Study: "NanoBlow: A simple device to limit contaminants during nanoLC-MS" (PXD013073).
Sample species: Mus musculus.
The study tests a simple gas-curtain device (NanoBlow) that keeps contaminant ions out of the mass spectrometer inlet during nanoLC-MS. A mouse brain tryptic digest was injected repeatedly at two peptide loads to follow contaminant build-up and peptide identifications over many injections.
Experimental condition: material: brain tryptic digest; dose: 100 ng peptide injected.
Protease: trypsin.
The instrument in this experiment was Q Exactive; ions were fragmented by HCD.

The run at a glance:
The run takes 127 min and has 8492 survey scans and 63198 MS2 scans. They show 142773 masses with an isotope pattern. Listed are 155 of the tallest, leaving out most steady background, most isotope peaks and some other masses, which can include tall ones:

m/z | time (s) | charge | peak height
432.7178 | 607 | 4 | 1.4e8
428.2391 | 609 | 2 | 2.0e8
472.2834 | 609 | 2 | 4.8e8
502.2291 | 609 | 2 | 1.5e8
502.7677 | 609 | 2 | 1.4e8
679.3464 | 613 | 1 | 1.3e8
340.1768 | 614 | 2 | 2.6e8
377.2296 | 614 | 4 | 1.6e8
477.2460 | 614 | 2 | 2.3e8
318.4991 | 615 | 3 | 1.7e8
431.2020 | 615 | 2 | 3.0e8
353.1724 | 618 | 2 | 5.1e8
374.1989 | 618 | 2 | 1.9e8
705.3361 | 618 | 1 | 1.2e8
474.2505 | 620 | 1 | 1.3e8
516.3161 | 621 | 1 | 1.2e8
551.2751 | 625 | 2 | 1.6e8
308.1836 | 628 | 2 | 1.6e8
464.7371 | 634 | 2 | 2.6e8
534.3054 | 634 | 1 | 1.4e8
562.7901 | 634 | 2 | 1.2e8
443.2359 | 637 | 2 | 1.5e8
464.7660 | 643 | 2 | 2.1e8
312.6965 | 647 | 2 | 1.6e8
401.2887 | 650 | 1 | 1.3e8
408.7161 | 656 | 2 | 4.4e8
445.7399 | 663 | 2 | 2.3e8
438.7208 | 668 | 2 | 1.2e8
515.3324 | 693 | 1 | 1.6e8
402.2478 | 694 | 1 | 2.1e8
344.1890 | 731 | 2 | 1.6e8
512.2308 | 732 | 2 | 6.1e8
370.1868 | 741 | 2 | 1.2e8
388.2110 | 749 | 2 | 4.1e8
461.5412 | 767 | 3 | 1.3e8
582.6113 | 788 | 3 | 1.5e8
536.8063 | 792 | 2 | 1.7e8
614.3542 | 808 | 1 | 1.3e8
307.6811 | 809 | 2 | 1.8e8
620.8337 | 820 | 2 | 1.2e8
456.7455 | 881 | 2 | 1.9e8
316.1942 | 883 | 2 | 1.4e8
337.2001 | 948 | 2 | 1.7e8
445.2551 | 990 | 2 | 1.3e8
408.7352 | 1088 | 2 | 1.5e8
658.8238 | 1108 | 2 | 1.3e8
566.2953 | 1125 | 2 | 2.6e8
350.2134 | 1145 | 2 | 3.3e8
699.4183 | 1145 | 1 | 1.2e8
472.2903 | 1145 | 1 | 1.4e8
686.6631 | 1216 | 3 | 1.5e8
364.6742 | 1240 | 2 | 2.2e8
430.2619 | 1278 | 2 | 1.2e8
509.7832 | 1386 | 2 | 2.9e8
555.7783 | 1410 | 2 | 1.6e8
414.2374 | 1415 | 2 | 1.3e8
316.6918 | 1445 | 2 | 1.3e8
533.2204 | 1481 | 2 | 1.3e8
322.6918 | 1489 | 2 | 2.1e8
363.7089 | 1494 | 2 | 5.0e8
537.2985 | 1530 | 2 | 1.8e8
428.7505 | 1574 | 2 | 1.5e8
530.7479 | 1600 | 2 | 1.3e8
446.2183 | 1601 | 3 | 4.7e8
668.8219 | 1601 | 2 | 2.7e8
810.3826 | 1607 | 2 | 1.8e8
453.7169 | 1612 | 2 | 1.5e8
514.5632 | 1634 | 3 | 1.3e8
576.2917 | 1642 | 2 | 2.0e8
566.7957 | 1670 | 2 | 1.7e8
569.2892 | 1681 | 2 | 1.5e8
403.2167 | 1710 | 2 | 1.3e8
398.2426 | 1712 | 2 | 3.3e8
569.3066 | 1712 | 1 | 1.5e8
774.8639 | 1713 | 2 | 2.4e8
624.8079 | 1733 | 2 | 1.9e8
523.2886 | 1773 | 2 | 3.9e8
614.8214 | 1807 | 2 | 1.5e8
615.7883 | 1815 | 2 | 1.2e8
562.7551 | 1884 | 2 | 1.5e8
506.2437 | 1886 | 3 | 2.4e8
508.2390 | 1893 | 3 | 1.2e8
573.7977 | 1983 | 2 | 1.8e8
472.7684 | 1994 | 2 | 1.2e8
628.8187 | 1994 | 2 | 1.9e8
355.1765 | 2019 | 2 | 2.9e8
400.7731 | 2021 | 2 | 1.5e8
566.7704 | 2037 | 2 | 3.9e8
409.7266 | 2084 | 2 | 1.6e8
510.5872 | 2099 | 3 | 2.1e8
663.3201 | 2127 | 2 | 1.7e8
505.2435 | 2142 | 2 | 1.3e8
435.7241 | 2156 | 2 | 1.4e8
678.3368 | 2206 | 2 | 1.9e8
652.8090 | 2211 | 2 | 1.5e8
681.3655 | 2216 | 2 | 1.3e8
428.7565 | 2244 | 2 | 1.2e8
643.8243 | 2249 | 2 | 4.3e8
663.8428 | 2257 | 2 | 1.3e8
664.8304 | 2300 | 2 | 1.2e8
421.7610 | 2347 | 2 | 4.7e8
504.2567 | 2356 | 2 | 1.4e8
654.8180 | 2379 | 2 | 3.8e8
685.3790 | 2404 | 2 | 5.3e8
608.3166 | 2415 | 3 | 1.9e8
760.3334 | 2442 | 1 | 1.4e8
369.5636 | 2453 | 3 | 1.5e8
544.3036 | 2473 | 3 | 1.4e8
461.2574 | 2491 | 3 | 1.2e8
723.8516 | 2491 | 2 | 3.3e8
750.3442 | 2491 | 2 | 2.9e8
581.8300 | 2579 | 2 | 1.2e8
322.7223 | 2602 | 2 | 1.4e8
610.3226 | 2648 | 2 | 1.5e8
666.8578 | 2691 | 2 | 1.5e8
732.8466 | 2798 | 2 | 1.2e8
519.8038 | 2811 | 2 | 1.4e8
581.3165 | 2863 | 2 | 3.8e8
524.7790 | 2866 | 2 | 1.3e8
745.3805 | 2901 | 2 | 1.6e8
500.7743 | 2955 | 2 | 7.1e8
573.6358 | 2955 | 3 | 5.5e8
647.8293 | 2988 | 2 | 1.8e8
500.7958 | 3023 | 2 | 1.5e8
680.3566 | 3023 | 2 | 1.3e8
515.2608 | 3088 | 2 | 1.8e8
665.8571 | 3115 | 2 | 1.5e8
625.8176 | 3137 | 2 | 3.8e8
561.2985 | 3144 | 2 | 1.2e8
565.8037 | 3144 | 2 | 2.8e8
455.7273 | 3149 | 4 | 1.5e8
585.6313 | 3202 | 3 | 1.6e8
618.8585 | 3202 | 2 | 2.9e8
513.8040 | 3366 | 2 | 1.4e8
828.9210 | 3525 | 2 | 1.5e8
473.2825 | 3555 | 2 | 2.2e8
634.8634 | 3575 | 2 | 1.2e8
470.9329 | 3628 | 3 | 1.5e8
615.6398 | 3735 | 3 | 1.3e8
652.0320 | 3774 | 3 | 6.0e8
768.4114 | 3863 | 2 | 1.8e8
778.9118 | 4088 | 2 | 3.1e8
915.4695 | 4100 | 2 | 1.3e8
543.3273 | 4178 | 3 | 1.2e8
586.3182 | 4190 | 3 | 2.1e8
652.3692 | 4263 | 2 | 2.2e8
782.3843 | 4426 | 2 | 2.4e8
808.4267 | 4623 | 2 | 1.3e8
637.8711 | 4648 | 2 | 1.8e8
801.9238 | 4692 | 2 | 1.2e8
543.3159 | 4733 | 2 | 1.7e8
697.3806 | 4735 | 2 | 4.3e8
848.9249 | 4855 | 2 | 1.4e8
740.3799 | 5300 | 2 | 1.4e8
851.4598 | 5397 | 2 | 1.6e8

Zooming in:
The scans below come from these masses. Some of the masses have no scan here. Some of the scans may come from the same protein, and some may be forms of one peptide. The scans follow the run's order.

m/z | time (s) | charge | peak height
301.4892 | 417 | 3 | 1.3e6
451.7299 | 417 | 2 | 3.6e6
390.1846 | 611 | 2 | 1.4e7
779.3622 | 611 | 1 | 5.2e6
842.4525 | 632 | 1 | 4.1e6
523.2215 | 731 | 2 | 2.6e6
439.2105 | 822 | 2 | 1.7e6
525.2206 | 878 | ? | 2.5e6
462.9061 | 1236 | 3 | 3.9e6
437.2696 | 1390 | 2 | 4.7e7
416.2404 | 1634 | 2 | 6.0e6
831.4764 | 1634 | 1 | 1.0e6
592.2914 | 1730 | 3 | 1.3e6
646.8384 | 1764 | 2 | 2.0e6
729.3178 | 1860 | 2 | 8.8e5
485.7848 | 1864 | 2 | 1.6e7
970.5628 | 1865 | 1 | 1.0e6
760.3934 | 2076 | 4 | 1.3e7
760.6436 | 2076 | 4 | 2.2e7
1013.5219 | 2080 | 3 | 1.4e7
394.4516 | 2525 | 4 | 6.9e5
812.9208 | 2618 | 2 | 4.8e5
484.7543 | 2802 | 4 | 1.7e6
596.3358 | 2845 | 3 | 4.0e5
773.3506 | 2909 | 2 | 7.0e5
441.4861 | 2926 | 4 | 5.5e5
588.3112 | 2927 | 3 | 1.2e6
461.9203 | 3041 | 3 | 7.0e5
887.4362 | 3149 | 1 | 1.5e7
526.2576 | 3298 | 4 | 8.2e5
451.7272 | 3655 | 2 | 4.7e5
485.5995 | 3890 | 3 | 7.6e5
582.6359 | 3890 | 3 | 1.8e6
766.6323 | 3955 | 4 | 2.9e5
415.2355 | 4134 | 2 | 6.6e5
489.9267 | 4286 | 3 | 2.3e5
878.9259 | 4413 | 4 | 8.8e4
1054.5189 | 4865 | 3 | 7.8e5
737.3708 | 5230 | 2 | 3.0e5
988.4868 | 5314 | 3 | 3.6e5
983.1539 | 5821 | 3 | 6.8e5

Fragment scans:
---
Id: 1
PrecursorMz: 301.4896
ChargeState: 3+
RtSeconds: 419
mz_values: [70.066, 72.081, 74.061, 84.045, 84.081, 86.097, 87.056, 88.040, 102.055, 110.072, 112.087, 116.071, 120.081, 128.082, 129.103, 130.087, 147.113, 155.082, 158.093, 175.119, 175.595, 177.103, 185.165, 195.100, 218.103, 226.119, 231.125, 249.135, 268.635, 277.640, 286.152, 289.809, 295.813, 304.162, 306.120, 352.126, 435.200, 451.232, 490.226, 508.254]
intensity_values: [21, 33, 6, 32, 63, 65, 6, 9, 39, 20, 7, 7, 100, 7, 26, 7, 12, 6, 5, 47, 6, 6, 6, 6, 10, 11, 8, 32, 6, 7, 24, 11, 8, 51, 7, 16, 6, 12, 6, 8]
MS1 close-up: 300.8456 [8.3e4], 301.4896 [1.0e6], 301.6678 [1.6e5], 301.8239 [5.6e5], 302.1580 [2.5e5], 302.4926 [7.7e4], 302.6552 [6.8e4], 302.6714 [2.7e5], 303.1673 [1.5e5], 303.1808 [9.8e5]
Fragment ions: y1 +R 175.119 | y2 +E 304.162 | y3 +F 451.232 | y3^2+ 226.119 | y4 +G 508.254 | y1-NH3 158.093 | y2-H2O 286.152 | b2-NH3 249.135 | b4-NH3 435.200 | b4-NH3^2+ 218.103 | parent-NH3^3+ 295.813 | imm(E-H2O) 84.045 | imm(K-NH3) 84.081 | imm(E) 102.055 | imm(H) 110.072 | imm(R-NH3) 112.087 | imm(F) 120.081
Leading candidate: KHEGFER (confidence 99%)
Source protein: Spectrin alpha chain, non-erythrocytic 1 (Sptan1, P16546)

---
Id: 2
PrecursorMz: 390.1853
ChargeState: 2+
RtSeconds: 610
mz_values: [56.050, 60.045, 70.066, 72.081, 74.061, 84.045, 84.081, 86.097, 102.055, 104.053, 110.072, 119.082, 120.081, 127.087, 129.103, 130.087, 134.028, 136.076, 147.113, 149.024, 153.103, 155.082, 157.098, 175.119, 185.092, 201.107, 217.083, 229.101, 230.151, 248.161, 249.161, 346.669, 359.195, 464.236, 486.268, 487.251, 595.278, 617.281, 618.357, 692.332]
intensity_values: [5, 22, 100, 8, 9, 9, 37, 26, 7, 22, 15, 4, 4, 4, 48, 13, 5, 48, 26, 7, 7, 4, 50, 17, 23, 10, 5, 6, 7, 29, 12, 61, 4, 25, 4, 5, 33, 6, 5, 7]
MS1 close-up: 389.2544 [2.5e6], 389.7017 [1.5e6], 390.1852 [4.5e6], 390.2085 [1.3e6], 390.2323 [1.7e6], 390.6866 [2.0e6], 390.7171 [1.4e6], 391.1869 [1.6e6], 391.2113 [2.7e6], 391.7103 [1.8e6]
Fragment ions: y1 +K 147.113 | y2 +T 248.161 | y4 +SE 464.236 | y5 +M 595.278 | y6 +P 692.332 | y6^2+ 346.669 | b2 +SP 185.092 | y1-H2O 129.103 | y1-NH3 130.087 | y2-H2O 230.151 | y3-H2O 359.195 | a1 60.045 | a2 157.098 | internal PM-CO 201.107 | internal SE 217.083 | internal PM 229.101 | imm(P) 70.066 | imm(T) 74.061 | imm(E-H2O) 84.045 | imm(K-NH3) 84.081 | imm(E) 102.055 | imm(M) 104.053
Leading candidate: SPMSETK (confidence 99%)
Source protein: Neuroplastin (Nptn, P97300)

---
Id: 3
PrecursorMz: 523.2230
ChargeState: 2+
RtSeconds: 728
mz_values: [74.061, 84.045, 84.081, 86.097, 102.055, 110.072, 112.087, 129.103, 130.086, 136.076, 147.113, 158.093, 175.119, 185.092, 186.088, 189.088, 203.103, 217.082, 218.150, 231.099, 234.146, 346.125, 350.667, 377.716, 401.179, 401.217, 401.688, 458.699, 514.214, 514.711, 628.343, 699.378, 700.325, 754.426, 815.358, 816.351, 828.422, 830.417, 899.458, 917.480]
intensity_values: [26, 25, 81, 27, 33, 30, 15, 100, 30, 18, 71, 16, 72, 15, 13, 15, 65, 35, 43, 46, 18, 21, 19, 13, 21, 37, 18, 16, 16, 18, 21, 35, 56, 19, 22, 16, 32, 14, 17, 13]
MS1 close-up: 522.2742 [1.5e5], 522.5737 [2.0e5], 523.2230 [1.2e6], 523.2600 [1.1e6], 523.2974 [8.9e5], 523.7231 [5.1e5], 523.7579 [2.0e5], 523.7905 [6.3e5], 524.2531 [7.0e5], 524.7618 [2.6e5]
Fragment ions: y1 +R 175.119 | y3 +PE 401.217 | y6 +PSD 700.325 | y6^2+ 350.667 | y7 +D 815.358 | b2 +TE 231.099 | b3 +D 346.125 | y1-NH3 158.093 | a1 74.061 | a2 203.103 | parent-H2O^2+ 514.214 | parent-NH3^2+ 514.711 | imm(E-H2O) 84.045 | imm(E) 102.055 | imm(R-NH3) 112.087
Leading candidate: TEDPSDPER (confidence 90%)
Source protein: Ryanodine receptor 2 (Ryr2, E9Q401)

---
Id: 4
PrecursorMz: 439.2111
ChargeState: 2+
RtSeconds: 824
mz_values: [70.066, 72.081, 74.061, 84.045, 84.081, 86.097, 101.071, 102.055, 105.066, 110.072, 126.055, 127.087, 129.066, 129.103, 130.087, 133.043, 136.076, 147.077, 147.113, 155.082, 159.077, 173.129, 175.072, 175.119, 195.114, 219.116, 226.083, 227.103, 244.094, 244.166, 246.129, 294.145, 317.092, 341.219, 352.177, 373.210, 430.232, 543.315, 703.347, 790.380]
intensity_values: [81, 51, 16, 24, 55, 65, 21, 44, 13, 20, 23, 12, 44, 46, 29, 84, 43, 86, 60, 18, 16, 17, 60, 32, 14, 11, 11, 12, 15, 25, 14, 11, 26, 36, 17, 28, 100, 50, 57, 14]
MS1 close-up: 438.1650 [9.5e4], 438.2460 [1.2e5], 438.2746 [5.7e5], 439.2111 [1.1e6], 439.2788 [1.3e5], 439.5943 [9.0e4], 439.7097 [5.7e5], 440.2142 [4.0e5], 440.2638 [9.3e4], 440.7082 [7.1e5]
Fragment ions: y1 +K 147.113 | y3 +PE 373.210 | y4 +G 430.232 | y5 +L 543.315 | y6 +C(cam) 703.347 | y6^2+ 352.177 | y7 +S 790.380 | b2 +SS 175.072 | y1-H2O 129.103 | y1-NH3 130.087 | b3-H2O 317.092 | a2 147.077 | internal GP-CO 127.087 | internal GP 155.082 | internal PE 227.103 | imm(P) 70.066 | imm(E-H2O) 84.045 | imm(K-NH3) 84.081 | imm(L/I) 86.097 | imm(E) 102.055 | imm(C(cam)) 133.043
Leading candidate: SSC(cam)LGPEK (confidence 99%)
Source protein: Carbonic anhydrase 4 (Ca4, Q64444)

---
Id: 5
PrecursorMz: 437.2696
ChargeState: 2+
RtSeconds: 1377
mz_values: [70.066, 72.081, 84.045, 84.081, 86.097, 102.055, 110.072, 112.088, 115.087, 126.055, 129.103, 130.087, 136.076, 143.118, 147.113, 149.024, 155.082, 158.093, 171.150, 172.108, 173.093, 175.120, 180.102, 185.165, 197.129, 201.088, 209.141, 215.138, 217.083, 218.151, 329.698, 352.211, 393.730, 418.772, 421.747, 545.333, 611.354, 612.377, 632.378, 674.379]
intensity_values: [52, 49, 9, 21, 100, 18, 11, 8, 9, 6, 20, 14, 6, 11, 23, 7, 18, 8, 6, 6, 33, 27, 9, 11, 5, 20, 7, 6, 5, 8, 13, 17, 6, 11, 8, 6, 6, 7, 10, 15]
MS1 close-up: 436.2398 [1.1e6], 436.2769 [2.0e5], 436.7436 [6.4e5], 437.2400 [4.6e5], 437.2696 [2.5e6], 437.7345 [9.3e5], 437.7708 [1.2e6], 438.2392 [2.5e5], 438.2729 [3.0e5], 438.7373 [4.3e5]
Fragment ions: y1 +R 175.120 | y5 632.378 | y6^2+ +A 352.211 | b6 612.377 | y1-NH3 158.093 | a2 143.118 | imm(L/I) 86.097 | imm(R-NH3) 112.088
Leading candidate: GIATRLSR (confidence 50%) / TQRLLSR (confidence 30%) / another sequence or form (confidence 20%)
Source protein: Connector enhancer of kinase suppressor of Ras 1 (Cnksr1, A2A9K7), if the peptide is right

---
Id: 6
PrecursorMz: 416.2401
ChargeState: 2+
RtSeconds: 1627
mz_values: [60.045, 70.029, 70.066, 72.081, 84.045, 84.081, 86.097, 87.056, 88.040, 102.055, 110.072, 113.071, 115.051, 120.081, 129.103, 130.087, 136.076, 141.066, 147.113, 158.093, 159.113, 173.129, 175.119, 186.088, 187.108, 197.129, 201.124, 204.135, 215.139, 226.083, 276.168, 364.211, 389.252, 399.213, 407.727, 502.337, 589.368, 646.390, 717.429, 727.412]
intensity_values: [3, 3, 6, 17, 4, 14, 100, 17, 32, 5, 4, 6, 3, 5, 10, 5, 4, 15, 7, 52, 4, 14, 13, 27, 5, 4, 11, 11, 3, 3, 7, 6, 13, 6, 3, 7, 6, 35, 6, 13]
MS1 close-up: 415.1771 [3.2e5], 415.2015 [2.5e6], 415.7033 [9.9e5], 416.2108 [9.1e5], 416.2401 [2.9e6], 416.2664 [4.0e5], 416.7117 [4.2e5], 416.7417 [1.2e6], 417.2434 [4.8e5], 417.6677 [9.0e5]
Fragment ions: y1 +R 175.119 | y2 +T 276.168 | y3 +L 389.252 | y4 +L 502.337 | y5 +S 589.368 | y6 +G 646.390 | y7 +A 717.429 | b2 +NA 186.088 | b3-NH3 226.083 | a1 87.056 | a2 158.093 | parent-NH3^2+ 407.727 | internal SL-CO 173.129 | internal LT-H2O 197.129 | internal SL 201.124 | internal LT 215.139 | imm(S) 60.045 | imm(L/I) 86.097
Leading candidate: NAGSLLTR (confidence 99%)
Source protein: V-type proton ATPase subunit C 1 (Atp6v1c1, Q9Z1G3)

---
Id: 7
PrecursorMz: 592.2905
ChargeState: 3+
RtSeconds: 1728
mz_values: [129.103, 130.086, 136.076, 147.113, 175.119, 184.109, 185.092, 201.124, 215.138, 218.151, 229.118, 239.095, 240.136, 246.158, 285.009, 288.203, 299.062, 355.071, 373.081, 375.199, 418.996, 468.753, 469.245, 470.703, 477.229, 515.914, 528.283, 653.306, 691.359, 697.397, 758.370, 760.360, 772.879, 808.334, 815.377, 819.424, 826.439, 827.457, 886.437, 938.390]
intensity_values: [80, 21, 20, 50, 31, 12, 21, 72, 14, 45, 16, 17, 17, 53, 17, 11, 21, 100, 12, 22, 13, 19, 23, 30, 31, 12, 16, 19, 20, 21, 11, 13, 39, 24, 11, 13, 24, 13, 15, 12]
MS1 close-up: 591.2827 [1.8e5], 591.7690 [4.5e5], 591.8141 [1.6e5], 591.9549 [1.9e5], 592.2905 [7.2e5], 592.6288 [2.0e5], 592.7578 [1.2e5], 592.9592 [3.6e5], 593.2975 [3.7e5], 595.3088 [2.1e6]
Fragment ions: -
Leading candidate: not identified

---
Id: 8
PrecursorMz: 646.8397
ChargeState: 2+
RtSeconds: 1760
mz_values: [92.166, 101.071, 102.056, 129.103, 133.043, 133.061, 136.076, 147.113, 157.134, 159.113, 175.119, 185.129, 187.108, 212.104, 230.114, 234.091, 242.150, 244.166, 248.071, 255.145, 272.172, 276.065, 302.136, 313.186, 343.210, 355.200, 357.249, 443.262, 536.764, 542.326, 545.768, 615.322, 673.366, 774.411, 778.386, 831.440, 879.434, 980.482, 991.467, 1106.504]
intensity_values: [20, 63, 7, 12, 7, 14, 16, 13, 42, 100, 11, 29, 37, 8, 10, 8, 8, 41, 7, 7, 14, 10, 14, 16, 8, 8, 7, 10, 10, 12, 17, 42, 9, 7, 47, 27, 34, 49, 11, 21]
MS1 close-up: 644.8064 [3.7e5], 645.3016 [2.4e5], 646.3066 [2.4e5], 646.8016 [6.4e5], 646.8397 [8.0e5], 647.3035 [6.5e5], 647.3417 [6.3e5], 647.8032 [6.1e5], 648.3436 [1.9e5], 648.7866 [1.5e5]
Fragment ions: y1 +R 175.119 | y2 +P 272.172 | y3 +A 343.210 | y6 +GTN 615.322 | y7 +Y 778.386 | y8 +T 879.434 | y9 +T 980.482 | b2 +AL 185.129 | b3 +Q 313.186 | y2-NH3 255.145 | y10-H2O^2+ 545.768 | a2 157.134 | imm(Q) 101.071 | imm(Y) 136.076
Leading candidate: ALQTTYGTNAPR (confidence 99%)
Source protein: Aflatoxin B1 aldehyde reductase member 2 (Akr7a2, Q8CG76)

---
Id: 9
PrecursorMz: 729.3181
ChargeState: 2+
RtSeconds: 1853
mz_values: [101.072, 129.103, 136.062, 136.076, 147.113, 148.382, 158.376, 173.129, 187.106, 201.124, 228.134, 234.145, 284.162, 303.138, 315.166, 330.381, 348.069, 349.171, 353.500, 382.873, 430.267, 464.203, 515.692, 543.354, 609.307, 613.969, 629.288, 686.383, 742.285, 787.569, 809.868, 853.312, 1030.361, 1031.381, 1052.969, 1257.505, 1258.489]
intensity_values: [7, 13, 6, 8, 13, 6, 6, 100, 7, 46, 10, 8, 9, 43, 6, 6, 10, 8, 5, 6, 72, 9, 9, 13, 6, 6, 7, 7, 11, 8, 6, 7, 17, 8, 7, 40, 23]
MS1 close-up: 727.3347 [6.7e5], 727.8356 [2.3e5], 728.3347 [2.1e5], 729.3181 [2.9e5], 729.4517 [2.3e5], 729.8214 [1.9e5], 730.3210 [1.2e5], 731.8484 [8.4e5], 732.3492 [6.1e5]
Fragment ions: y1 +K 147.113 | y3 +SD 349.171 | y4 +D 464.203 | y6 +DY 742.285 | y8 +C(cam)Q 1030.361 | y8^2+ 515.692 | y11 +GGI 1257.505 | b2 +TV 201.124 | b4 +GG 315.166 | y1-H2O 129.103 | y7-NH3 853.312 | a2 173.129 | internal GGI 228.134 | imm(Q) 101.072 | imm(Y) 136.076
Leading candidate: TVGGIC(cam)QDYDSDK (confidence 99%)
Source protein: Copine-6 (Cpne6, Q9Z140)

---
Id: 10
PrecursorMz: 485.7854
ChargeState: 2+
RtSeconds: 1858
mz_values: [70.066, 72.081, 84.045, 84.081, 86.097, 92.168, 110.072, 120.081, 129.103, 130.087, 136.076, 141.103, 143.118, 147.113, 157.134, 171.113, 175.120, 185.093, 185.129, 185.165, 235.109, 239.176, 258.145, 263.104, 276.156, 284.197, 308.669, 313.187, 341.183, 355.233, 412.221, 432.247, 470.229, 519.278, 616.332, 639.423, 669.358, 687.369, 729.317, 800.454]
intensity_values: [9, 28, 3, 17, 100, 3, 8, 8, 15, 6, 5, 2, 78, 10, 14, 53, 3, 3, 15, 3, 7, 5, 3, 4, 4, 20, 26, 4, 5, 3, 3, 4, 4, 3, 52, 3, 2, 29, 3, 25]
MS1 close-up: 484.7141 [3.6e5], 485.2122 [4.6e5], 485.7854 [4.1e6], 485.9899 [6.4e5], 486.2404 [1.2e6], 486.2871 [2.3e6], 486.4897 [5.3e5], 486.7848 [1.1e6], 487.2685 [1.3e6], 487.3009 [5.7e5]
Fragment ions: y1 +K 147.113 | y2 +E 276.156 | y4 +GV 432.247 | y5 +S 519.278 | y6 +P 616.332 | y6^2+ 308.669 | y7 +A 687.369 | y8 +I 800.454 | b2 +AV 171.113 | b3 +I 284.197 | b4 +A 355.233 | y1-H2O 129.103 | y1-NH3 130.087 | y2-H2O 258.145 | y7-H2O 669.358 | a2 143.118 | internal IA-CO 157.134 | internal PS 185.093 | internal IA 185.129 | internal PSGV 341.183 | internal PSGVE 470.229 | imm(P) 70.066 | imm(V) 72.081 | imm(E-H2O) 84.045 | imm(K-NH3) 84.081 | imm(L/I) 86.097
Leading candidate: AVIAPSGVEK (confidence 99%)
Source protein: NADH dehydrogenase [ubiquinone] 1 beta subcomplex subunit 11, mitochondrial (Ndufb11, O09111)

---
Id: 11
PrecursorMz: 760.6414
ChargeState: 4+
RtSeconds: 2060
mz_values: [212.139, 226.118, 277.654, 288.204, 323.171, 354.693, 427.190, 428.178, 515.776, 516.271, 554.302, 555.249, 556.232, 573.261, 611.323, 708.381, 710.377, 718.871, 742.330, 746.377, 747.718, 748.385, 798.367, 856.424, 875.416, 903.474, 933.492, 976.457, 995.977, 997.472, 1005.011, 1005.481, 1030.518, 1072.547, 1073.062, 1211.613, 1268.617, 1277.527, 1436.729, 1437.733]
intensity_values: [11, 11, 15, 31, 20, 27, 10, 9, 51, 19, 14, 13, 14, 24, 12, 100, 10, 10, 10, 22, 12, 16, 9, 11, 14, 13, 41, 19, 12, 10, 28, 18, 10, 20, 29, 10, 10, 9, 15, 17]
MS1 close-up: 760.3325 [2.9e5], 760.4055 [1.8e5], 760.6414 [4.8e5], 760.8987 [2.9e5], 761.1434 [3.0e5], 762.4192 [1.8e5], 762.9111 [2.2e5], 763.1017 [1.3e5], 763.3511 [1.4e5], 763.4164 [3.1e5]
Fragment ions: y5 554.302 | y5^2+ 277.654 | y6 +G 611.323 | y7 +P 708.381 | y7^2+ 354.693 | y9 +PQ 933.492 | y10^2+ +P 515.776 | y21^2+ 1072.547 | y22^3+ +P 747.718 | b5 573.261 | b8 +PAG 798.367 | b20^2+ 1005.011 | b4-H2O 427.190 | b4-NH3 428.178 | b5-H2O 555.249 | b5-NH3 556.232 | b20-H2O^2+ 995.977 | internal QP 226.118 | internal PPQ 323.171
Leading candidate: QTSQQPAGPPAQQRPPPQGGPPQPGPGPQR via the M+1 peak (confidence 75%) / QTSQQPAGPPAQQRPPPQ(deam)GGPPQPGPGPQR (confidence 5%) / another sequence or form (confidence 20%)
Source protein: Synapsin-1 (Syn1, O88935), if the peptide is right

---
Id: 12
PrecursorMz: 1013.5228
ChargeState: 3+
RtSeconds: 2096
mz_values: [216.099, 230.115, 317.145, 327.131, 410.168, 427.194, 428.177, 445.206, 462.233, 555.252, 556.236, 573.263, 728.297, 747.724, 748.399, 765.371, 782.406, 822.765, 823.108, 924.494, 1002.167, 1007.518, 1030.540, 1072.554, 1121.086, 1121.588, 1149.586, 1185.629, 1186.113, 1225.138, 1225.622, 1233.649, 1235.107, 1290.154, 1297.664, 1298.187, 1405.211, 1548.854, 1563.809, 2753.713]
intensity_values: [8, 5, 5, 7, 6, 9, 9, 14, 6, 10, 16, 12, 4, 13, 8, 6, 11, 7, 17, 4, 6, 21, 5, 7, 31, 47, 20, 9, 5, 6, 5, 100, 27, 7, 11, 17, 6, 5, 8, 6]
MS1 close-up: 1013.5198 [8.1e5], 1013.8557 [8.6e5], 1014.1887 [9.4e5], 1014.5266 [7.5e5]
Fragment ions: y10 1030.540 | y16 1563.809 | y16^2+ 782.406 | y18^2+ +QR 924.494 | y21^2+ +PAQ 1072.554 | y22^2+ +P 1121.086 | y23^2+ +G 1149.586 | y25^2+ +PA 1233.649 | y26^2+ +Q 1297.664 | y28^2+ +SQ 1405.211 | b2 +QT 230.115 | b3 +S 317.145 | b4 +Q 445.206 | b5 +Q 573.263 | y25-NH3^2+ 1225.138 | b4-H2O 427.194 | b4-NH3 428.177 | b5-H2O 555.252 | b5-NH3 556.236 | parent-H2O^3+ 1007.518 | internal SQ 216.099 | y22^2+ 13C 1121.588
Leading candidate: QTSQQPAGPPAQQRPPPQGGPPQPGPGPQR (confidence 90%)
Source protein: Synapsin-1 (Syn1, O88935)

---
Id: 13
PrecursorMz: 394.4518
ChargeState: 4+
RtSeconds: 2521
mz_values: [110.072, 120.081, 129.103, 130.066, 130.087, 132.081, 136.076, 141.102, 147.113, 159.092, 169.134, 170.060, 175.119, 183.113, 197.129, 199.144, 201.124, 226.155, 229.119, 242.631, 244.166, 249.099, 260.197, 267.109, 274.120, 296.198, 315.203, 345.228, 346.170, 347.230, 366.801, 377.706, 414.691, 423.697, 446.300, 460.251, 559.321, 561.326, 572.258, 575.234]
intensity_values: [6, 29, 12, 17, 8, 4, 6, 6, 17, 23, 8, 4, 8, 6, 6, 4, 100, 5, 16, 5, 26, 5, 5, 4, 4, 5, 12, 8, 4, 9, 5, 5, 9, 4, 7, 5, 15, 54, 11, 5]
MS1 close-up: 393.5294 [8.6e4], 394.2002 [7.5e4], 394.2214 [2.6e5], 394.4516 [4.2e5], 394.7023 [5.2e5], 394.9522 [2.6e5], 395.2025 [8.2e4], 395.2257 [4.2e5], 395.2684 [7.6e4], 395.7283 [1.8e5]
Fragment ions: y1 +K 147.113 | y2 +P 244.166 | y3 +A 315.203 | b2 +EH 267.109 | b5 +NGH 575.234 | b8^2+ +ITG 423.697 | y1-H2O 129.103 | y1-NH3 130.087 | y2-H2O 226.155 | y4-NH3^2+ 242.631 | b2-H2O 249.099 | b8-H2O^2+ 414.691 | imm(H) 110.072 | imm(W) 159.092
Leading candidate: EHNGHITGIDWAPK (confidence 90%)
Source protein: Actin-related protein 2/3 complex subunit 1A (Arpc1a, Q9R0Q6)

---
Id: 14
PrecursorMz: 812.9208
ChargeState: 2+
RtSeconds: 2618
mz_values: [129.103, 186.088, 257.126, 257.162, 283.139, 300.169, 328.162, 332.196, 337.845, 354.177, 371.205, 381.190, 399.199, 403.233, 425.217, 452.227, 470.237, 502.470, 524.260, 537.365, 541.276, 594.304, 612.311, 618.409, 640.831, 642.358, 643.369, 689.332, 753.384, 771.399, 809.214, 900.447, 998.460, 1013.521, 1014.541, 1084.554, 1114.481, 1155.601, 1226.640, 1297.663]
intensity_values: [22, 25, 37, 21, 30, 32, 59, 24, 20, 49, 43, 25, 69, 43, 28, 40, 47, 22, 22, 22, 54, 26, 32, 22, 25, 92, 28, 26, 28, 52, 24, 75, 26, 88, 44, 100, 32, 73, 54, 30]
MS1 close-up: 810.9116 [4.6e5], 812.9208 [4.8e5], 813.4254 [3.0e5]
Fragment ions: y3 +GQK 332.196 | y4 +A 403.233 | y7 +PAA 642.358 | y8 +E 771.399 | y9 +E 900.447 | y10 +L 1013.521 | y11 +A 1084.554 | y12 +A 1155.601 | y13 +A 1226.640 | y14 +A 1297.663 | b3 +GAG 186.088 | b4 +A 257.126 | b5 +A 328.162 | b6 +A 399.199 | b7 +A 470.237 | b8 +A 541.276 | b9 +A 612.311 | y1-H2O 129.103 | y2-H2O 257.162 | y8-H2O 753.384 | y14-NH3^2+ 640.831 | b6-H2O 381.190 | b7-H2O 452.227 | b9-H2O 594.304 | a5 300.169 | a6 371.205
Leading candidate: GAGAAAAAALEEPAAAGQK (confidence 99%)
Source protein: Diacylglycerol kinase iota (Dgki, D3YWQ0)

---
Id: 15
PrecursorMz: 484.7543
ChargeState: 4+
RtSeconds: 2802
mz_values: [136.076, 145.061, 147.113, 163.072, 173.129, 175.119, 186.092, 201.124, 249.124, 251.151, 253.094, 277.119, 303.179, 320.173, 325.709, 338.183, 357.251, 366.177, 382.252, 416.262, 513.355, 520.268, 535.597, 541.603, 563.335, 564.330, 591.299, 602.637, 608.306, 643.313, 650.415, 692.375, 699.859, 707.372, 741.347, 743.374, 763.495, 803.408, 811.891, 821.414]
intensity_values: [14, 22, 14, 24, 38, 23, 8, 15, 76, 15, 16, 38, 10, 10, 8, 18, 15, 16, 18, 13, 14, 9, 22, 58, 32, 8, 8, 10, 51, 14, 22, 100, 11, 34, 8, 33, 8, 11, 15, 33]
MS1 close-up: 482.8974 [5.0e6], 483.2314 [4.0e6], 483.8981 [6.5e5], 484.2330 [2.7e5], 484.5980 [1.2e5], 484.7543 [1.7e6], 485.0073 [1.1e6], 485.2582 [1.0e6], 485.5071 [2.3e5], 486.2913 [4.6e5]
Fragment ions: y1 +K 147.113 | y3 +PL 357.251 | y4 +R 513.355 | y5 +H 650.415 | y5^2+ 325.709 | y6 +I 763.495 | y6^2+ 382.252 | y10^2+ 643.313 | y11^2+ +L 699.859 | y12^2+ +S 743.374 | y13^2+ +H 811.891 | y13^3+ 541.603 | y15^3+ +SL 608.306 | b2 +LS 201.124 | a2 173.129 | internal SLH-H2O 320.173 | internal SLH 338.183 | internal DIH 366.177
Leading candidate: LSLHSLC(cam)SC(cam)DIHRPLK (confidence 99%)
Source protein: Copine-6 (Cpne6, Q9Z140)

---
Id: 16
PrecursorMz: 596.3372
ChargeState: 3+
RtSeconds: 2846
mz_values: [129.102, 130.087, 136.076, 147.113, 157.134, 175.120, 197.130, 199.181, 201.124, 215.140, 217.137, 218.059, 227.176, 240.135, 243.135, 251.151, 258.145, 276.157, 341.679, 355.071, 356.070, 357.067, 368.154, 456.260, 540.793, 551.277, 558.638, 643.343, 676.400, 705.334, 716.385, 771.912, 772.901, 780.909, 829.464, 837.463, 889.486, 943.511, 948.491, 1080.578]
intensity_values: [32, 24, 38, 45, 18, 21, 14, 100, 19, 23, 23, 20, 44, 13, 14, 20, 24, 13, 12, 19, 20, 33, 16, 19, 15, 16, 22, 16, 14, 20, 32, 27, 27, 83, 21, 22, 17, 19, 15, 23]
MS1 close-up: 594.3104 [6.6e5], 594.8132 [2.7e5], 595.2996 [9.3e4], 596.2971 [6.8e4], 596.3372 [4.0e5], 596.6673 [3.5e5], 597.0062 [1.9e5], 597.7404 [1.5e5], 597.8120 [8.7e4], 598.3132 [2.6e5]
Fragment ions: y1 +K 147.113 | y2 +E 276.157 | y8 829.464 | y9 +N 943.511 | y10 +H 1080.578 | y10^2+ 540.793 | y13^2+ +THI 716.385 | y14^2+ +E 780.909 | y15^2+ +L 837.463 | y15^3+ 558.638 | b2 +LL 227.176 | y1-H2O 129.102 | y1-NH3 130.087 | y2-H2O 258.145 | y14-H2O^2+ 771.912 | a2 199.181 | internal LE-CO 215.140 | internal LE 243.135 | internal HI 251.151 | internal ETH 368.154
Leading candidate: LLETHIHNQGLAAIEK (confidence 99%)
Source protein: Cullin-1 (Cul1, Q9WTX6)

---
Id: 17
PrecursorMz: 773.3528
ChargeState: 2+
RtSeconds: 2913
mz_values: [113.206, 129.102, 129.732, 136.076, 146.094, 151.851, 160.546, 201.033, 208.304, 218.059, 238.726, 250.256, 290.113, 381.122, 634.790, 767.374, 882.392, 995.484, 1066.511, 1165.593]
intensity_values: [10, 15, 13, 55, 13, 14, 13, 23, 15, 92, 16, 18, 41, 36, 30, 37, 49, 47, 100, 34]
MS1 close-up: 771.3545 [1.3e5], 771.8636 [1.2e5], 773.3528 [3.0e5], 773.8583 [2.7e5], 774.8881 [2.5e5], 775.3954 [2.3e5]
Fragment ions: y6 767.374 | y7 +D 882.392 | y8 +L 995.484 | y9 +A 1066.511 | y10 +V 1165.593 | b2 +GC(cam) 218.059 | b3 +Y 381.122 | imm(Y) 136.076
Leading candidate: GC(cam)YVALDQEAYTR (confidence 99%)
Source protein: Long-chain fatty acid transport protein 4 (Slc27a4, Q91VE0)

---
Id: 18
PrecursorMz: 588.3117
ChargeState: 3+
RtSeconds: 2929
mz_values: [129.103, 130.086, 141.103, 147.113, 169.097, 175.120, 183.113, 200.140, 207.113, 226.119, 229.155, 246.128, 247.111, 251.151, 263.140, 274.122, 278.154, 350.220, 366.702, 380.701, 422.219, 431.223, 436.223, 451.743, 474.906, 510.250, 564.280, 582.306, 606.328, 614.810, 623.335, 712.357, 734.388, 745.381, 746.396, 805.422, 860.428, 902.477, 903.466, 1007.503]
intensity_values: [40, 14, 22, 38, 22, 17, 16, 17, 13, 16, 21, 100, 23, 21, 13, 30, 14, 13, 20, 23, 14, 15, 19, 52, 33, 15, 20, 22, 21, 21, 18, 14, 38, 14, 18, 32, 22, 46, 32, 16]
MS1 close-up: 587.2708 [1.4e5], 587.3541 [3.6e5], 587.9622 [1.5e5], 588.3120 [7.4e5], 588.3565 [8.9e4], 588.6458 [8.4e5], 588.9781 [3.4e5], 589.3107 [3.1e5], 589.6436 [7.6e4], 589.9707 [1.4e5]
Fragment ions: y1 +K 147.113 | y2 +M 278.154 | y4 +SA 436.223 | y6 +AV 606.328 | y8 +GA 734.388 | y9 +A 805.422 | y10 +P 902.477 | y10^2+ 451.743 | b2 +C(cam)I 274.122 | b4 +VH 510.250 | b5 +I 623.335 | b6^2+ +H 380.701 | b7^2+ +T 431.223 | y1-H2O 129.103 | y1-NH3 130.086 | b7-H2O^2+ 422.219 | a2 246.128 | parent-H2O^3+ 582.306 | internal PA-CO 141.103 | internal PA 169.097 | internal PAG 226.119 | internal HI 251.151 | internal IVH 350.220
Leading candidate: C(cam)IVHIHTPAGAAVSAMK (confidence 99%)
Source protein: Alpha-adducin (Add1, Q9QYC0)

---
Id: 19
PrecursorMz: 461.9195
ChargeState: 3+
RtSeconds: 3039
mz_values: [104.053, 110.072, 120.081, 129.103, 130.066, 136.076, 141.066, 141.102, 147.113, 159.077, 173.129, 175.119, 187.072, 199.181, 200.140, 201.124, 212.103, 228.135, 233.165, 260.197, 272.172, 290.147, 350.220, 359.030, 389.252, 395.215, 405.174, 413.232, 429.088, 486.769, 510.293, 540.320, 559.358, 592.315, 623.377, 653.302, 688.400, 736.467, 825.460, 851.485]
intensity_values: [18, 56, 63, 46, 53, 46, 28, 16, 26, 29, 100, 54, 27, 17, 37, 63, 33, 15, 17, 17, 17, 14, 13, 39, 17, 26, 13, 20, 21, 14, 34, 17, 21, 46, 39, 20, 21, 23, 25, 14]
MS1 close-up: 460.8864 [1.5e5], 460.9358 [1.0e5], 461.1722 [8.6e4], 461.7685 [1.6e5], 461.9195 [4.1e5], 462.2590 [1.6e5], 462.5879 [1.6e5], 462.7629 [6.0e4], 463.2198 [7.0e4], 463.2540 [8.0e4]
Fragment ions: y1 +R 175.119 | y3 +TL 389.252 | y5 +AV 559.358 | y6 +E 688.400 | y7 +H 825.460 | y7^2+ 413.232 | y8^2+ +F 486.769 | y10^2+ +PN 592.315 | y10^3+ 395.215 | b2 +LS 201.124 | a2 173.129 | internal PN 212.103 | imm(H) 110.072 | imm(F) 120.081
Leading candidate: LSPNFHEAVTLR (confidence 99%)
Source protein: Prostaglandin reductase-3 (Ptgr3, Q8BGC4)

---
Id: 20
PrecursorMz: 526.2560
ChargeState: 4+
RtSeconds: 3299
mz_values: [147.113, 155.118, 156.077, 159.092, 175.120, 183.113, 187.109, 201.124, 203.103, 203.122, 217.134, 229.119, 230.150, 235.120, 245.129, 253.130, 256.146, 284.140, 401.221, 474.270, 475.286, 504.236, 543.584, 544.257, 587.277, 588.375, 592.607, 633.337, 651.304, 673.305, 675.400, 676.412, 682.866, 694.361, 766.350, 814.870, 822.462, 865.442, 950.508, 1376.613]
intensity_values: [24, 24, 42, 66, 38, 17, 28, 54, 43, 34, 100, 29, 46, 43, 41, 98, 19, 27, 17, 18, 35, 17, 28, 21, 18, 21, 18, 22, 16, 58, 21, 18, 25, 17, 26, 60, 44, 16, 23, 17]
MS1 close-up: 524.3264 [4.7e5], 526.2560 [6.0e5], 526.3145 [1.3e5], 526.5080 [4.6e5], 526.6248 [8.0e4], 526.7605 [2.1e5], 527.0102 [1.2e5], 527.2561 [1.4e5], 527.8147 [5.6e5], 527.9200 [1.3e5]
Fragment ions: y1 +H 156.077 | y2 +P 253.130 | y4 +HN 504.236 | y5 +F 651.304 | y7 +TL 865.442 | y10^2+ +GNH 587.277 | y12^2+ +GD 673.305 | y13^2+ +W 766.350 | y14^2+ +P 814.870 | y14^3+ 543.584 | y15^3+ +F 592.607 | b2 +TK 230.150 | b4 +PF 474.270 | y2-H2O 235.120 | imm(W) 159.092
Leading candidate: TKPFPWGDGNHTLFHNPH (confidence 99%)
Source protein: Cytochrome c oxidase subunit 6A1, mitochondrial (Cox6a1, P43024)

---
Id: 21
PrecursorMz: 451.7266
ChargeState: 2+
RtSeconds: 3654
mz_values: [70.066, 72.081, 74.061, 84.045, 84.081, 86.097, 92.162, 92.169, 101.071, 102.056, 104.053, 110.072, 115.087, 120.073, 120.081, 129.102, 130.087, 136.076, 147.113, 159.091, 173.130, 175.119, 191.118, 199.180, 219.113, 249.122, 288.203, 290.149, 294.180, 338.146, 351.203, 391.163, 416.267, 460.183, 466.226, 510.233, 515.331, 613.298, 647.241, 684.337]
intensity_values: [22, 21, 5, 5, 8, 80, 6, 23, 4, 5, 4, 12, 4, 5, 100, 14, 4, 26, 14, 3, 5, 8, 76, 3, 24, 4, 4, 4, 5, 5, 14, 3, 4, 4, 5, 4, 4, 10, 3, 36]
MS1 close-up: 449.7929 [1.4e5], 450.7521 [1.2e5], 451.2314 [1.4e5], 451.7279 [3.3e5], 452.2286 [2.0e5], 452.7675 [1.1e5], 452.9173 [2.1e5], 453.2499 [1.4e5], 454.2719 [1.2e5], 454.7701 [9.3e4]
Fragment ions: y1 +K 147.113 | y2 +F 294.180 | y3 +G 351.203 | y4 +D 466.226 | y5 +F 613.298 | y6 +A 684.337 | b2 +AF 219.113 | b3 +A 290.149 | y1-H2O 129.102 | y1-NH3 130.087 | a2 191.118 | internal AFDG 391.163 | imm(K-NH3) 84.081 | imm(F) 120.081
Leading candidate: AFAFDGFK (confidence 99%)
Source protein: Ryanodine receptor 2 (Ryr2, E9Q401)

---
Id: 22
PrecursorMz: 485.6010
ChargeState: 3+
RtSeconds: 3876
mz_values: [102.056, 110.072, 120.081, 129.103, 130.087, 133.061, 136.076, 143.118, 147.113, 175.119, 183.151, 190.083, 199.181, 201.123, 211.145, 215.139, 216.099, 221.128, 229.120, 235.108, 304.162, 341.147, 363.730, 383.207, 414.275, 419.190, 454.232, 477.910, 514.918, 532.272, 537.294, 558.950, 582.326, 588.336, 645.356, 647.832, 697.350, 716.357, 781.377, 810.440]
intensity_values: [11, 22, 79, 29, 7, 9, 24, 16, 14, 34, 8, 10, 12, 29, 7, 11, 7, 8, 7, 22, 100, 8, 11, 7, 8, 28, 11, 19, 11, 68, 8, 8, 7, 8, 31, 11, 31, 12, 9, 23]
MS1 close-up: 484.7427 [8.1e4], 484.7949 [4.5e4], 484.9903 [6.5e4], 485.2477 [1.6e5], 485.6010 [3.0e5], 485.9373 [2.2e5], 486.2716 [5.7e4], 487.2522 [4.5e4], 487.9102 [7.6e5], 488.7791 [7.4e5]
Fragment ions: y1 +R 175.119 | y2 +E 304.162 | y3 +D 419.190 | y4 +L 532.272 | y5 +L 645.356 | b2 +DL 229.120 | b6 697.350 | b7 +L 810.440 | a2 201.123 | internal PEN 341.147 | internal PENL 454.232 | imm(E) 102.056
Leading candidate: DLKPENLLLDER (confidence 98%)
Source protein: Serine/threonine-protein kinase BRSK2 (Brsk2, Q69Z98) (or a close relative)

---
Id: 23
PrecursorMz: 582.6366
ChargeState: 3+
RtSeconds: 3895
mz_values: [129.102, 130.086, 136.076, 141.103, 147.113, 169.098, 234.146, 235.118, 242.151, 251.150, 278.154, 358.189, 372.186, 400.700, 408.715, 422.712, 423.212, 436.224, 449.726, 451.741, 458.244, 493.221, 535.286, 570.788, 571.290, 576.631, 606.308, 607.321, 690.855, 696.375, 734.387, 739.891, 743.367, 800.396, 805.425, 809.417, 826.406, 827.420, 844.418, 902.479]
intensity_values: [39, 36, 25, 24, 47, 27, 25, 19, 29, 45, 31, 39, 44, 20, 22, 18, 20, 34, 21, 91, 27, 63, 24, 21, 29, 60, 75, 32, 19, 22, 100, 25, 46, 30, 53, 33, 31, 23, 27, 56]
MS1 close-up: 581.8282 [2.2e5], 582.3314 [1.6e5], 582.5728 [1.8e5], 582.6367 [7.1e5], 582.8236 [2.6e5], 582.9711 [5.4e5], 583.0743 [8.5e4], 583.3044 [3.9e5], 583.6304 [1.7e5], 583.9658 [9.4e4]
Against scan 18, this peptide measures about 17.03 Da lighter. Recurring here: scan 18's y1, y2, y4, y8, y9, y10 and y10^2+. Moved by the same mass, divided by the ion's charge: scan 18's b4 to 493.221, b5 to 606.308, b6^2+ to 372.186, b7^2+ to 422.712.
Fragment ions: y1 +K 147.113 | y2 +M 278.154 | y4 +SA 436.224 | y5 +V 535.286 | y8 +GAA 734.387 | y9 +A 805.425 | y10 +P 902.479 | y10^2+ 451.741 | b4 493.221 | b5 +I 606.308 | b6 +H 743.367 | b6^2+ 372.186 | b7 +T 844.418 | b7^2+ 422.712 | b11^2+ 570.788 | b16^2+ 800.396 | y1-H2O 129.102 | y1-NH3 130.086 | b7-H2O 826.406 | parent-H2O^3+ 576.631 | internal PA-CO 141.103 | internal PA 169.098 | internal AAV 242.151 | internal HI 251.150 | b7^2+ 13C 423.212 | b11^2+ 13C 571.290
Leading candidate: C(pyrocam)IVHIHTPAGAAVSAMK (confidence 70%) / another sequence or form (confidence 30%)
Source protein: Alpha-adducin (Add1, Q9QYC0), if the peptide is right

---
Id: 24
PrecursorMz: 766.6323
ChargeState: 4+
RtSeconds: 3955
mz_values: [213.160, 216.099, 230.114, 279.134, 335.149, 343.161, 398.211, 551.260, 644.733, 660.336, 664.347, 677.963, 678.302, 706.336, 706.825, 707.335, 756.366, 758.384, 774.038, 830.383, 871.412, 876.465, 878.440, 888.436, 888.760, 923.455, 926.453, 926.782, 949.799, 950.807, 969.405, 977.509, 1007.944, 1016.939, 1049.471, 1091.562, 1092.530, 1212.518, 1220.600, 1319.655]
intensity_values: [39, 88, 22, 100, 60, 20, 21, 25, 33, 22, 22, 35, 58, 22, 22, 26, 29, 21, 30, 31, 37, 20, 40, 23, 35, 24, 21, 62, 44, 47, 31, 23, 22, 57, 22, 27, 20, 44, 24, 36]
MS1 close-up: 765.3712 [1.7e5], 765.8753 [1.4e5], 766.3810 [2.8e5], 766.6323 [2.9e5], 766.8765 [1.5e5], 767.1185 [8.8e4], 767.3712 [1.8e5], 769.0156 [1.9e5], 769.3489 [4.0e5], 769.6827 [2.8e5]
Fragment ions: y2 +C(cam)R 335.149 | y5 +KQD 706.336 | y8 +EVD 1049.471 | y9 +Y 1212.518 | y11^2+ +SI 706.825 | y12^2+ +V 756.366 | y14^2+ +TQ(deam) 871.412 | y18^2+ 1092.530 | y22^3+ 888.760 | y23^3+ +L 926.453 | b2 +NT 216.099 | y23^3+ 13C 926.782
Leading candidate: NTALETLHQNSITQ(deam)VSIYEVDKQDC(cam)R (confidence 65%) / NTALETLHQNSITQVSIYEVDKQDC(cam)R via the M+1 peak (confidence 20%) / another sequence or form (confidence 15%)
Source protein: Actin-related protein 2/3 complex subunit 1A (Arpc1a, Q9R0Q6)

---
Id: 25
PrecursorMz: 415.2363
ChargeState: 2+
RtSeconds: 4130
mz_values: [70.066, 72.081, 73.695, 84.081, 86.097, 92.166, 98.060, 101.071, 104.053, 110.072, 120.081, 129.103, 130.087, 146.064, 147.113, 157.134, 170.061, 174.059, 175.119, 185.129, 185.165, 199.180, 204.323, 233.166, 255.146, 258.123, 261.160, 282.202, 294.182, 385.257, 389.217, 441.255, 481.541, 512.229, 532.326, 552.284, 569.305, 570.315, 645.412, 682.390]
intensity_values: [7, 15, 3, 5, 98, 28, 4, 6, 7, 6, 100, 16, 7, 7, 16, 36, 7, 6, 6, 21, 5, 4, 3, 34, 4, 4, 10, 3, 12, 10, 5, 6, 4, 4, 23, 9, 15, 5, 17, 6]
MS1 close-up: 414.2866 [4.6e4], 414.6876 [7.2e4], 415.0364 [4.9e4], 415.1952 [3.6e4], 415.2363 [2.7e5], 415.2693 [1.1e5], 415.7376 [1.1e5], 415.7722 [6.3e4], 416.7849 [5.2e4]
Fragment ions: -
Leading candidate: unidentified

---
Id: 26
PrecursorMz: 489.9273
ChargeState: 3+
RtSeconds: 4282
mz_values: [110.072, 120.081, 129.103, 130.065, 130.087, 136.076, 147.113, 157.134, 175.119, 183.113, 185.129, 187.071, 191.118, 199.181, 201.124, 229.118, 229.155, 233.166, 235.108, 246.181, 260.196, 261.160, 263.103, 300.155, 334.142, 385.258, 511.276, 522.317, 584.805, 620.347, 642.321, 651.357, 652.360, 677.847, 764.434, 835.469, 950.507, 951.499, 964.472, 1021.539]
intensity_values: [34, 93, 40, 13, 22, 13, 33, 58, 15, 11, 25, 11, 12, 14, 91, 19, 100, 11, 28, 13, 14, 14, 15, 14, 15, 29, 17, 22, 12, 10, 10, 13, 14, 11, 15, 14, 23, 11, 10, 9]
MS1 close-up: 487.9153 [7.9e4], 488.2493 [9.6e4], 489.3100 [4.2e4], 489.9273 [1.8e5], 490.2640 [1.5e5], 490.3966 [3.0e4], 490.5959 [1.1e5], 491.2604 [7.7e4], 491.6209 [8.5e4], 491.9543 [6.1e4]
Fragment ions: y1 +R 175.119 | y3 +PL 385.258 | y4 +H 522.317 | y5 +E 651.357 | y6 +L 764.434 | y7 +A 835.469 | y8 +D 950.507 | y9 +A 1021.539 | y9^2+ 511.276 | y10^2+ +F 584.805 | y11^2+ +D 642.321 | y12^2+ +A 677.847 | b2 +LA 185.129 | b3 +D 300.155 | a2 157.134 | internal AD 187.071 | internal DF-CO 235.108 | internal DF 263.103 | internal ADF 334.142 | imm(H) 110.072 | imm(F) 120.081
Leading candidate: LADFADALEHPLR (confidence 99%)
Source protein: Sodium channel protein type 8 subunit alpha (Scn8a, Q9WTU3)

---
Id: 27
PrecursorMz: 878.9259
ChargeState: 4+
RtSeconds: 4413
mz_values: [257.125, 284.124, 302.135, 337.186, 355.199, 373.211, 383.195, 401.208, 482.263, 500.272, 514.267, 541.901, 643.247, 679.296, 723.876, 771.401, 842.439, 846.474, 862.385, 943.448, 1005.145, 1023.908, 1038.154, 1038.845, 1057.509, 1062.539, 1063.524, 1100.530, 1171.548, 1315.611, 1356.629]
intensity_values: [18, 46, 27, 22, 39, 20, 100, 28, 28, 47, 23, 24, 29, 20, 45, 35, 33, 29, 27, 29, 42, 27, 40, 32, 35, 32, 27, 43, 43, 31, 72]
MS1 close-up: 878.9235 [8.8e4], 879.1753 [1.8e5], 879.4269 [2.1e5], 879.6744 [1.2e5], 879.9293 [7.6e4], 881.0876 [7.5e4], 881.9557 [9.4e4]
Fragment ions: y4 514.267 | y7 +TVG 771.401 | y8 +A 842.439 | y10 +EE 1100.530 | y11 +A 1171.548 | y13 +GQ 1356.629 | y29^3+ 1005.145 | y30^3+ +V 1038.154 | b3 +EAT 302.135 | b4 +V 401.208 | b5 +V 500.272 | b18^2+ 943.448 | b3-H2O 284.124 | b4-H2O 383.195 | b5-H2O 482.263 | a4 373.211 | internal GQA 257.125
Leading candidate: EATVVGQAEEATVDRAEEATVGQAEEATVGHTEK (confidence 90%)
Source protein: A-kinase anchor protein 5 (Akap5, D3YVF0)

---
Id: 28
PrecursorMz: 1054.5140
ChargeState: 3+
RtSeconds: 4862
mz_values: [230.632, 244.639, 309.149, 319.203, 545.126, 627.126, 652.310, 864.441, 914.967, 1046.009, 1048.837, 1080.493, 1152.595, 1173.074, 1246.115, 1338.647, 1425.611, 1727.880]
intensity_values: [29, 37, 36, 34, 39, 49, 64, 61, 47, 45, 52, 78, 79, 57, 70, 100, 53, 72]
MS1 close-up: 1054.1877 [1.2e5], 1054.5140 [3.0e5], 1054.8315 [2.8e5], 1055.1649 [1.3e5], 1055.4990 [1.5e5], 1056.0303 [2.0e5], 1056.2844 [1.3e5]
Fragment ions: -
Leading candidate: none found

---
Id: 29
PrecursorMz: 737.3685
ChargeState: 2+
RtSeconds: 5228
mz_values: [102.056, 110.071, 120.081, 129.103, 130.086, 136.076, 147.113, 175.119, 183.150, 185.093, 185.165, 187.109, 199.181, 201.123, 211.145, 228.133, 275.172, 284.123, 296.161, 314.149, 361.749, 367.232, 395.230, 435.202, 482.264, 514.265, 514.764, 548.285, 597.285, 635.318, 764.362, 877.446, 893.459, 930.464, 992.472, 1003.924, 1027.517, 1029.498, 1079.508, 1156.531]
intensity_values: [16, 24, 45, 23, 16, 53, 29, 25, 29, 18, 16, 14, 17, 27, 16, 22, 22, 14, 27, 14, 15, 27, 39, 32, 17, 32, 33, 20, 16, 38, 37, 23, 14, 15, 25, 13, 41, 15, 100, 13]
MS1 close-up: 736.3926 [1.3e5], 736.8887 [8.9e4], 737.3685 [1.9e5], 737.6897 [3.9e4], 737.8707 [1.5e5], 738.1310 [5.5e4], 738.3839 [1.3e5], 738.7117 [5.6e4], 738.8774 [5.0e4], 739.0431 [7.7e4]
Fragment ions: y1 +K 147.113 | y3 +GA 275.172 | y4 +C(cam) 435.202 | y5 +I 548.285 | y6 +S 635.318 | y7 +E 764.362 | y8 +L 877.446 | y9 +D 992.472 | y10 +S 1079.508 | b3 +(pyro)-QAL 296.161 | b4 +V 395.230 | b5 +S 482.264 | b6 +D 597.285 | y1-H2O 129.103 | y1-NH3 130.086 | y2-NH3 201.123 | a4 367.232 | internal VS 187.109 | imm(E) 102.056
Leading candidate: (pyro)-QALVSDLESIC(cam)GAK (confidence 99%)
Source protein: Tripartite motif-containing protein 3 (Trim3, Q9R1R2)

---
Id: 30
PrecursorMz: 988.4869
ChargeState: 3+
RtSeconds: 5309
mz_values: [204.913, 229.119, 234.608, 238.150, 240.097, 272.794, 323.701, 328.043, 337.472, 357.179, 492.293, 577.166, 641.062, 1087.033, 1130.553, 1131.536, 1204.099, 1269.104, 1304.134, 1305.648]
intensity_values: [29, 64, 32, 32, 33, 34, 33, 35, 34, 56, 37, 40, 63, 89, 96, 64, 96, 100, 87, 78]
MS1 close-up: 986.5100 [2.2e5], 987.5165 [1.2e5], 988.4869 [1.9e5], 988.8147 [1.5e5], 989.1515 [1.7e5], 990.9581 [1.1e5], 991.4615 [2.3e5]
Fragment ions: y20^2+ 1087.033 | y21^2+ +S 1130.553 | y22^2+ +F 1204.099 | y24^2+ +AE 1304.134 | b2 +VE 229.119 | b3 +Q 357.179
Leading candidate: VEQAEFSDLNLVAHANGGFSVDM(ox)EVLR (confidence 40%) / another sequence or form (confidence 60%)
Source protein: Synapsin-1 (Syn1, O88935), if the peptide is right

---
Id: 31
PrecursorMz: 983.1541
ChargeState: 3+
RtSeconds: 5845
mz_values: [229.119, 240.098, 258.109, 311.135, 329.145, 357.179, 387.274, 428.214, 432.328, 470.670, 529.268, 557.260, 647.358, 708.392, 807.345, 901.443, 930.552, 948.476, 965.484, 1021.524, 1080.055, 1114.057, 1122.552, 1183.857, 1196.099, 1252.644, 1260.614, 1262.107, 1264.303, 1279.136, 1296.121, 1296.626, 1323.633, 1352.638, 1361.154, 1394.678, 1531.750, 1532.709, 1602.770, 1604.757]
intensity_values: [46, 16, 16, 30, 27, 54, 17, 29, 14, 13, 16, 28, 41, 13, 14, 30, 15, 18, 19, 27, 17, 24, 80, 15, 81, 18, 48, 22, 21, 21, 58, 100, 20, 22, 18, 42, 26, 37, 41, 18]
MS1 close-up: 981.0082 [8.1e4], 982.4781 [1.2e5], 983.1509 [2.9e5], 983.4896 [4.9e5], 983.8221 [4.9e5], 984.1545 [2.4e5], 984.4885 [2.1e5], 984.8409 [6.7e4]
Fragment ions: y3 +VLR 387.274 | y5 +ME 647.358 | y8 +SVD 948.476 | y12 1323.633 | y13 +A 1394.678 | y14 +H 1531.750 | y15 +A 1602.770 | y19^2+ 1021.524 | y21^2+ +SD 1122.552 | y22^2+ +F 1196.099 | y23^2+ +E 1260.614 | y24^2+ +A 1296.121 | b2 +VE 229.119 | b3 +Q 357.179 | b4 +A 428.214 | b5 +E 557.260 | y21-NH3^2+ 1114.057 | internal EQ-H2O 240.098 | internal EQ 258.109 | internal EQA-H2O 311.135 | internal EQA 329.145 | y24^2+ 13C 1296.626
Leading candidate: VEQAEFSDLNLVAHANGGFSVDMEVLR (confidence 99%)
Source protein: Synapsin-1 (Syn1, O88935)

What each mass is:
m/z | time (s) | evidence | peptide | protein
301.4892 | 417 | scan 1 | KHEGFER | Sptan1
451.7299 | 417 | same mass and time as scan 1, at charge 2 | KHEGFER | Sptan1
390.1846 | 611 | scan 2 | SPMSETK | Nptn
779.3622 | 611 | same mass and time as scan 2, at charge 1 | SPMSETK | Nptn
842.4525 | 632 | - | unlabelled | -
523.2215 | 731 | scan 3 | TEDPSDPER | Ryr2
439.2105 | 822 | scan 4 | SSC(cam)LGPEK | Ca4
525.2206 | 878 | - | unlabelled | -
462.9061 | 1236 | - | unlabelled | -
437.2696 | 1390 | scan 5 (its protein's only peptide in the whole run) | GIATRLSR (uncertain) | Cnksr1, if the peptide is right (rests on one peptide)
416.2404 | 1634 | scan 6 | NAGSLLTR | Atp6v1c1
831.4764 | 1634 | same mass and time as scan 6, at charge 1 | NAGSLLTR | Atp6v1c1
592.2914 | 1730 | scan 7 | unlabelled | -
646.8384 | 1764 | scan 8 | ALQTTYGTNAPR | Akr7a2
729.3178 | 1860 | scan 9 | TVGGIC(cam)QDYDSDK | Cpne6
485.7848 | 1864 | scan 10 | AVIAPSGVEK | Ndufb11
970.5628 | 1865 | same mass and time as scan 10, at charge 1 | AVIAPSGVEK | Ndufb11
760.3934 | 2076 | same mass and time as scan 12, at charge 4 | QTSQQPAGPPAQQRPPPQGGPPQPGPGPQR | Syn1
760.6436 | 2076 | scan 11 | QTSQQPAGPPAQQRPPPQGGPPQPGPGPQR via the M+1 peak (uncertain) | Syn1, if the peptide is right
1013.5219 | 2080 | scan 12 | QTSQQPAGPPAQQRPPPQGGPPQPGPGPQR | Syn1
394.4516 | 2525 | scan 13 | EHNGHITGIDWAPK | Arpc1a
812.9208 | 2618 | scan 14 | GAGAAAAAALEEPAAAGQK | Dgki
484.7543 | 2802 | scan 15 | LSLHSLC(cam)SC(cam)DIHRPLK | Cpne6
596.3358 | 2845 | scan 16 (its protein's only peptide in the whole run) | LLETHIHNQGLAAIEK | Cul1 (rests on one peptide)
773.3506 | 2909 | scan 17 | GC(cam)YVALDQEAYTR | Slc27a4
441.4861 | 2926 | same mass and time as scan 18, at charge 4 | C(cam)IVHIHTPAGAAVSAMK | Add1
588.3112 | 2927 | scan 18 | C(cam)IVHIHTPAGAAVSAMK | Add1
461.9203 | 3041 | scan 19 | LSPNFHEAVTLR | Ptgr3
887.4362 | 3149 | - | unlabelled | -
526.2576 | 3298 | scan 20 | TKPFPWGDGNHTLFHNPH | Cox6a1
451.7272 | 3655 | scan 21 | AFAFDGFK | Ryr2
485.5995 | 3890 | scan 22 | DLKPENLLLDER | Brsk2 (or a close relative)
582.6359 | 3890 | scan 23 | C(pyrocam)IVHIHTPAGAAVSAMK (uncertain) | Add1, if the peptide is right
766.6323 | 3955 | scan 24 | NTALETLHQNSITQ(deam)VSIYEVDKQDC(cam)R (uncertain) | Arpc1a
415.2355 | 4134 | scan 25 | unlabelled | -
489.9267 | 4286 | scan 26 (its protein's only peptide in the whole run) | LADFADALEHPLR | Scn8a (rests on one peptide)
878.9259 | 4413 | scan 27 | EATVVGQAEEATVDRAEEATVGQAEEATVGHTEK | Akap5
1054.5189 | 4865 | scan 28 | unlabelled | -
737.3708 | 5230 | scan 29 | (pyro)-QALVSDLESIC(cam)GAK | Trim3
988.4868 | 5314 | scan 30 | VEQAEFSDLNLVAHANGGFSVDM(ox)EVLR (only a guess) | Syn1, if the peptide is right
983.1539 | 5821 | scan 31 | VEQAEFSDLNLVAHANGGFSVDMEVLR | Syn1

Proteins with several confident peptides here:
- Scans 3 and 21: 2 peptides of Ryanodine receptor 2 (Ryr2, E9Q401). These scans cover residues 1134-1141 and 3537-3545 of its 4966 residues.
- Scans 9 and 15: 2 peptides of Copine-6 (Cpne6, Q9Z140). These scans cover residues 209-224 and 343-355 of its 557 residues.
- Scans 12 and 31: 2 peptides of Synapsin-1 (Syn1, O88935). These scans cover residues 143-169 and 447-476 of its 706 residues. Scans 11 and 30 may belong here too.
- Scans 13 and 24: 2 peptides of Actin-related protein 2/3 complex subunit 1A (Arpc1a, Q9R0Q6). These scans cover residues 50-63 and 316-341 of its 370 residues.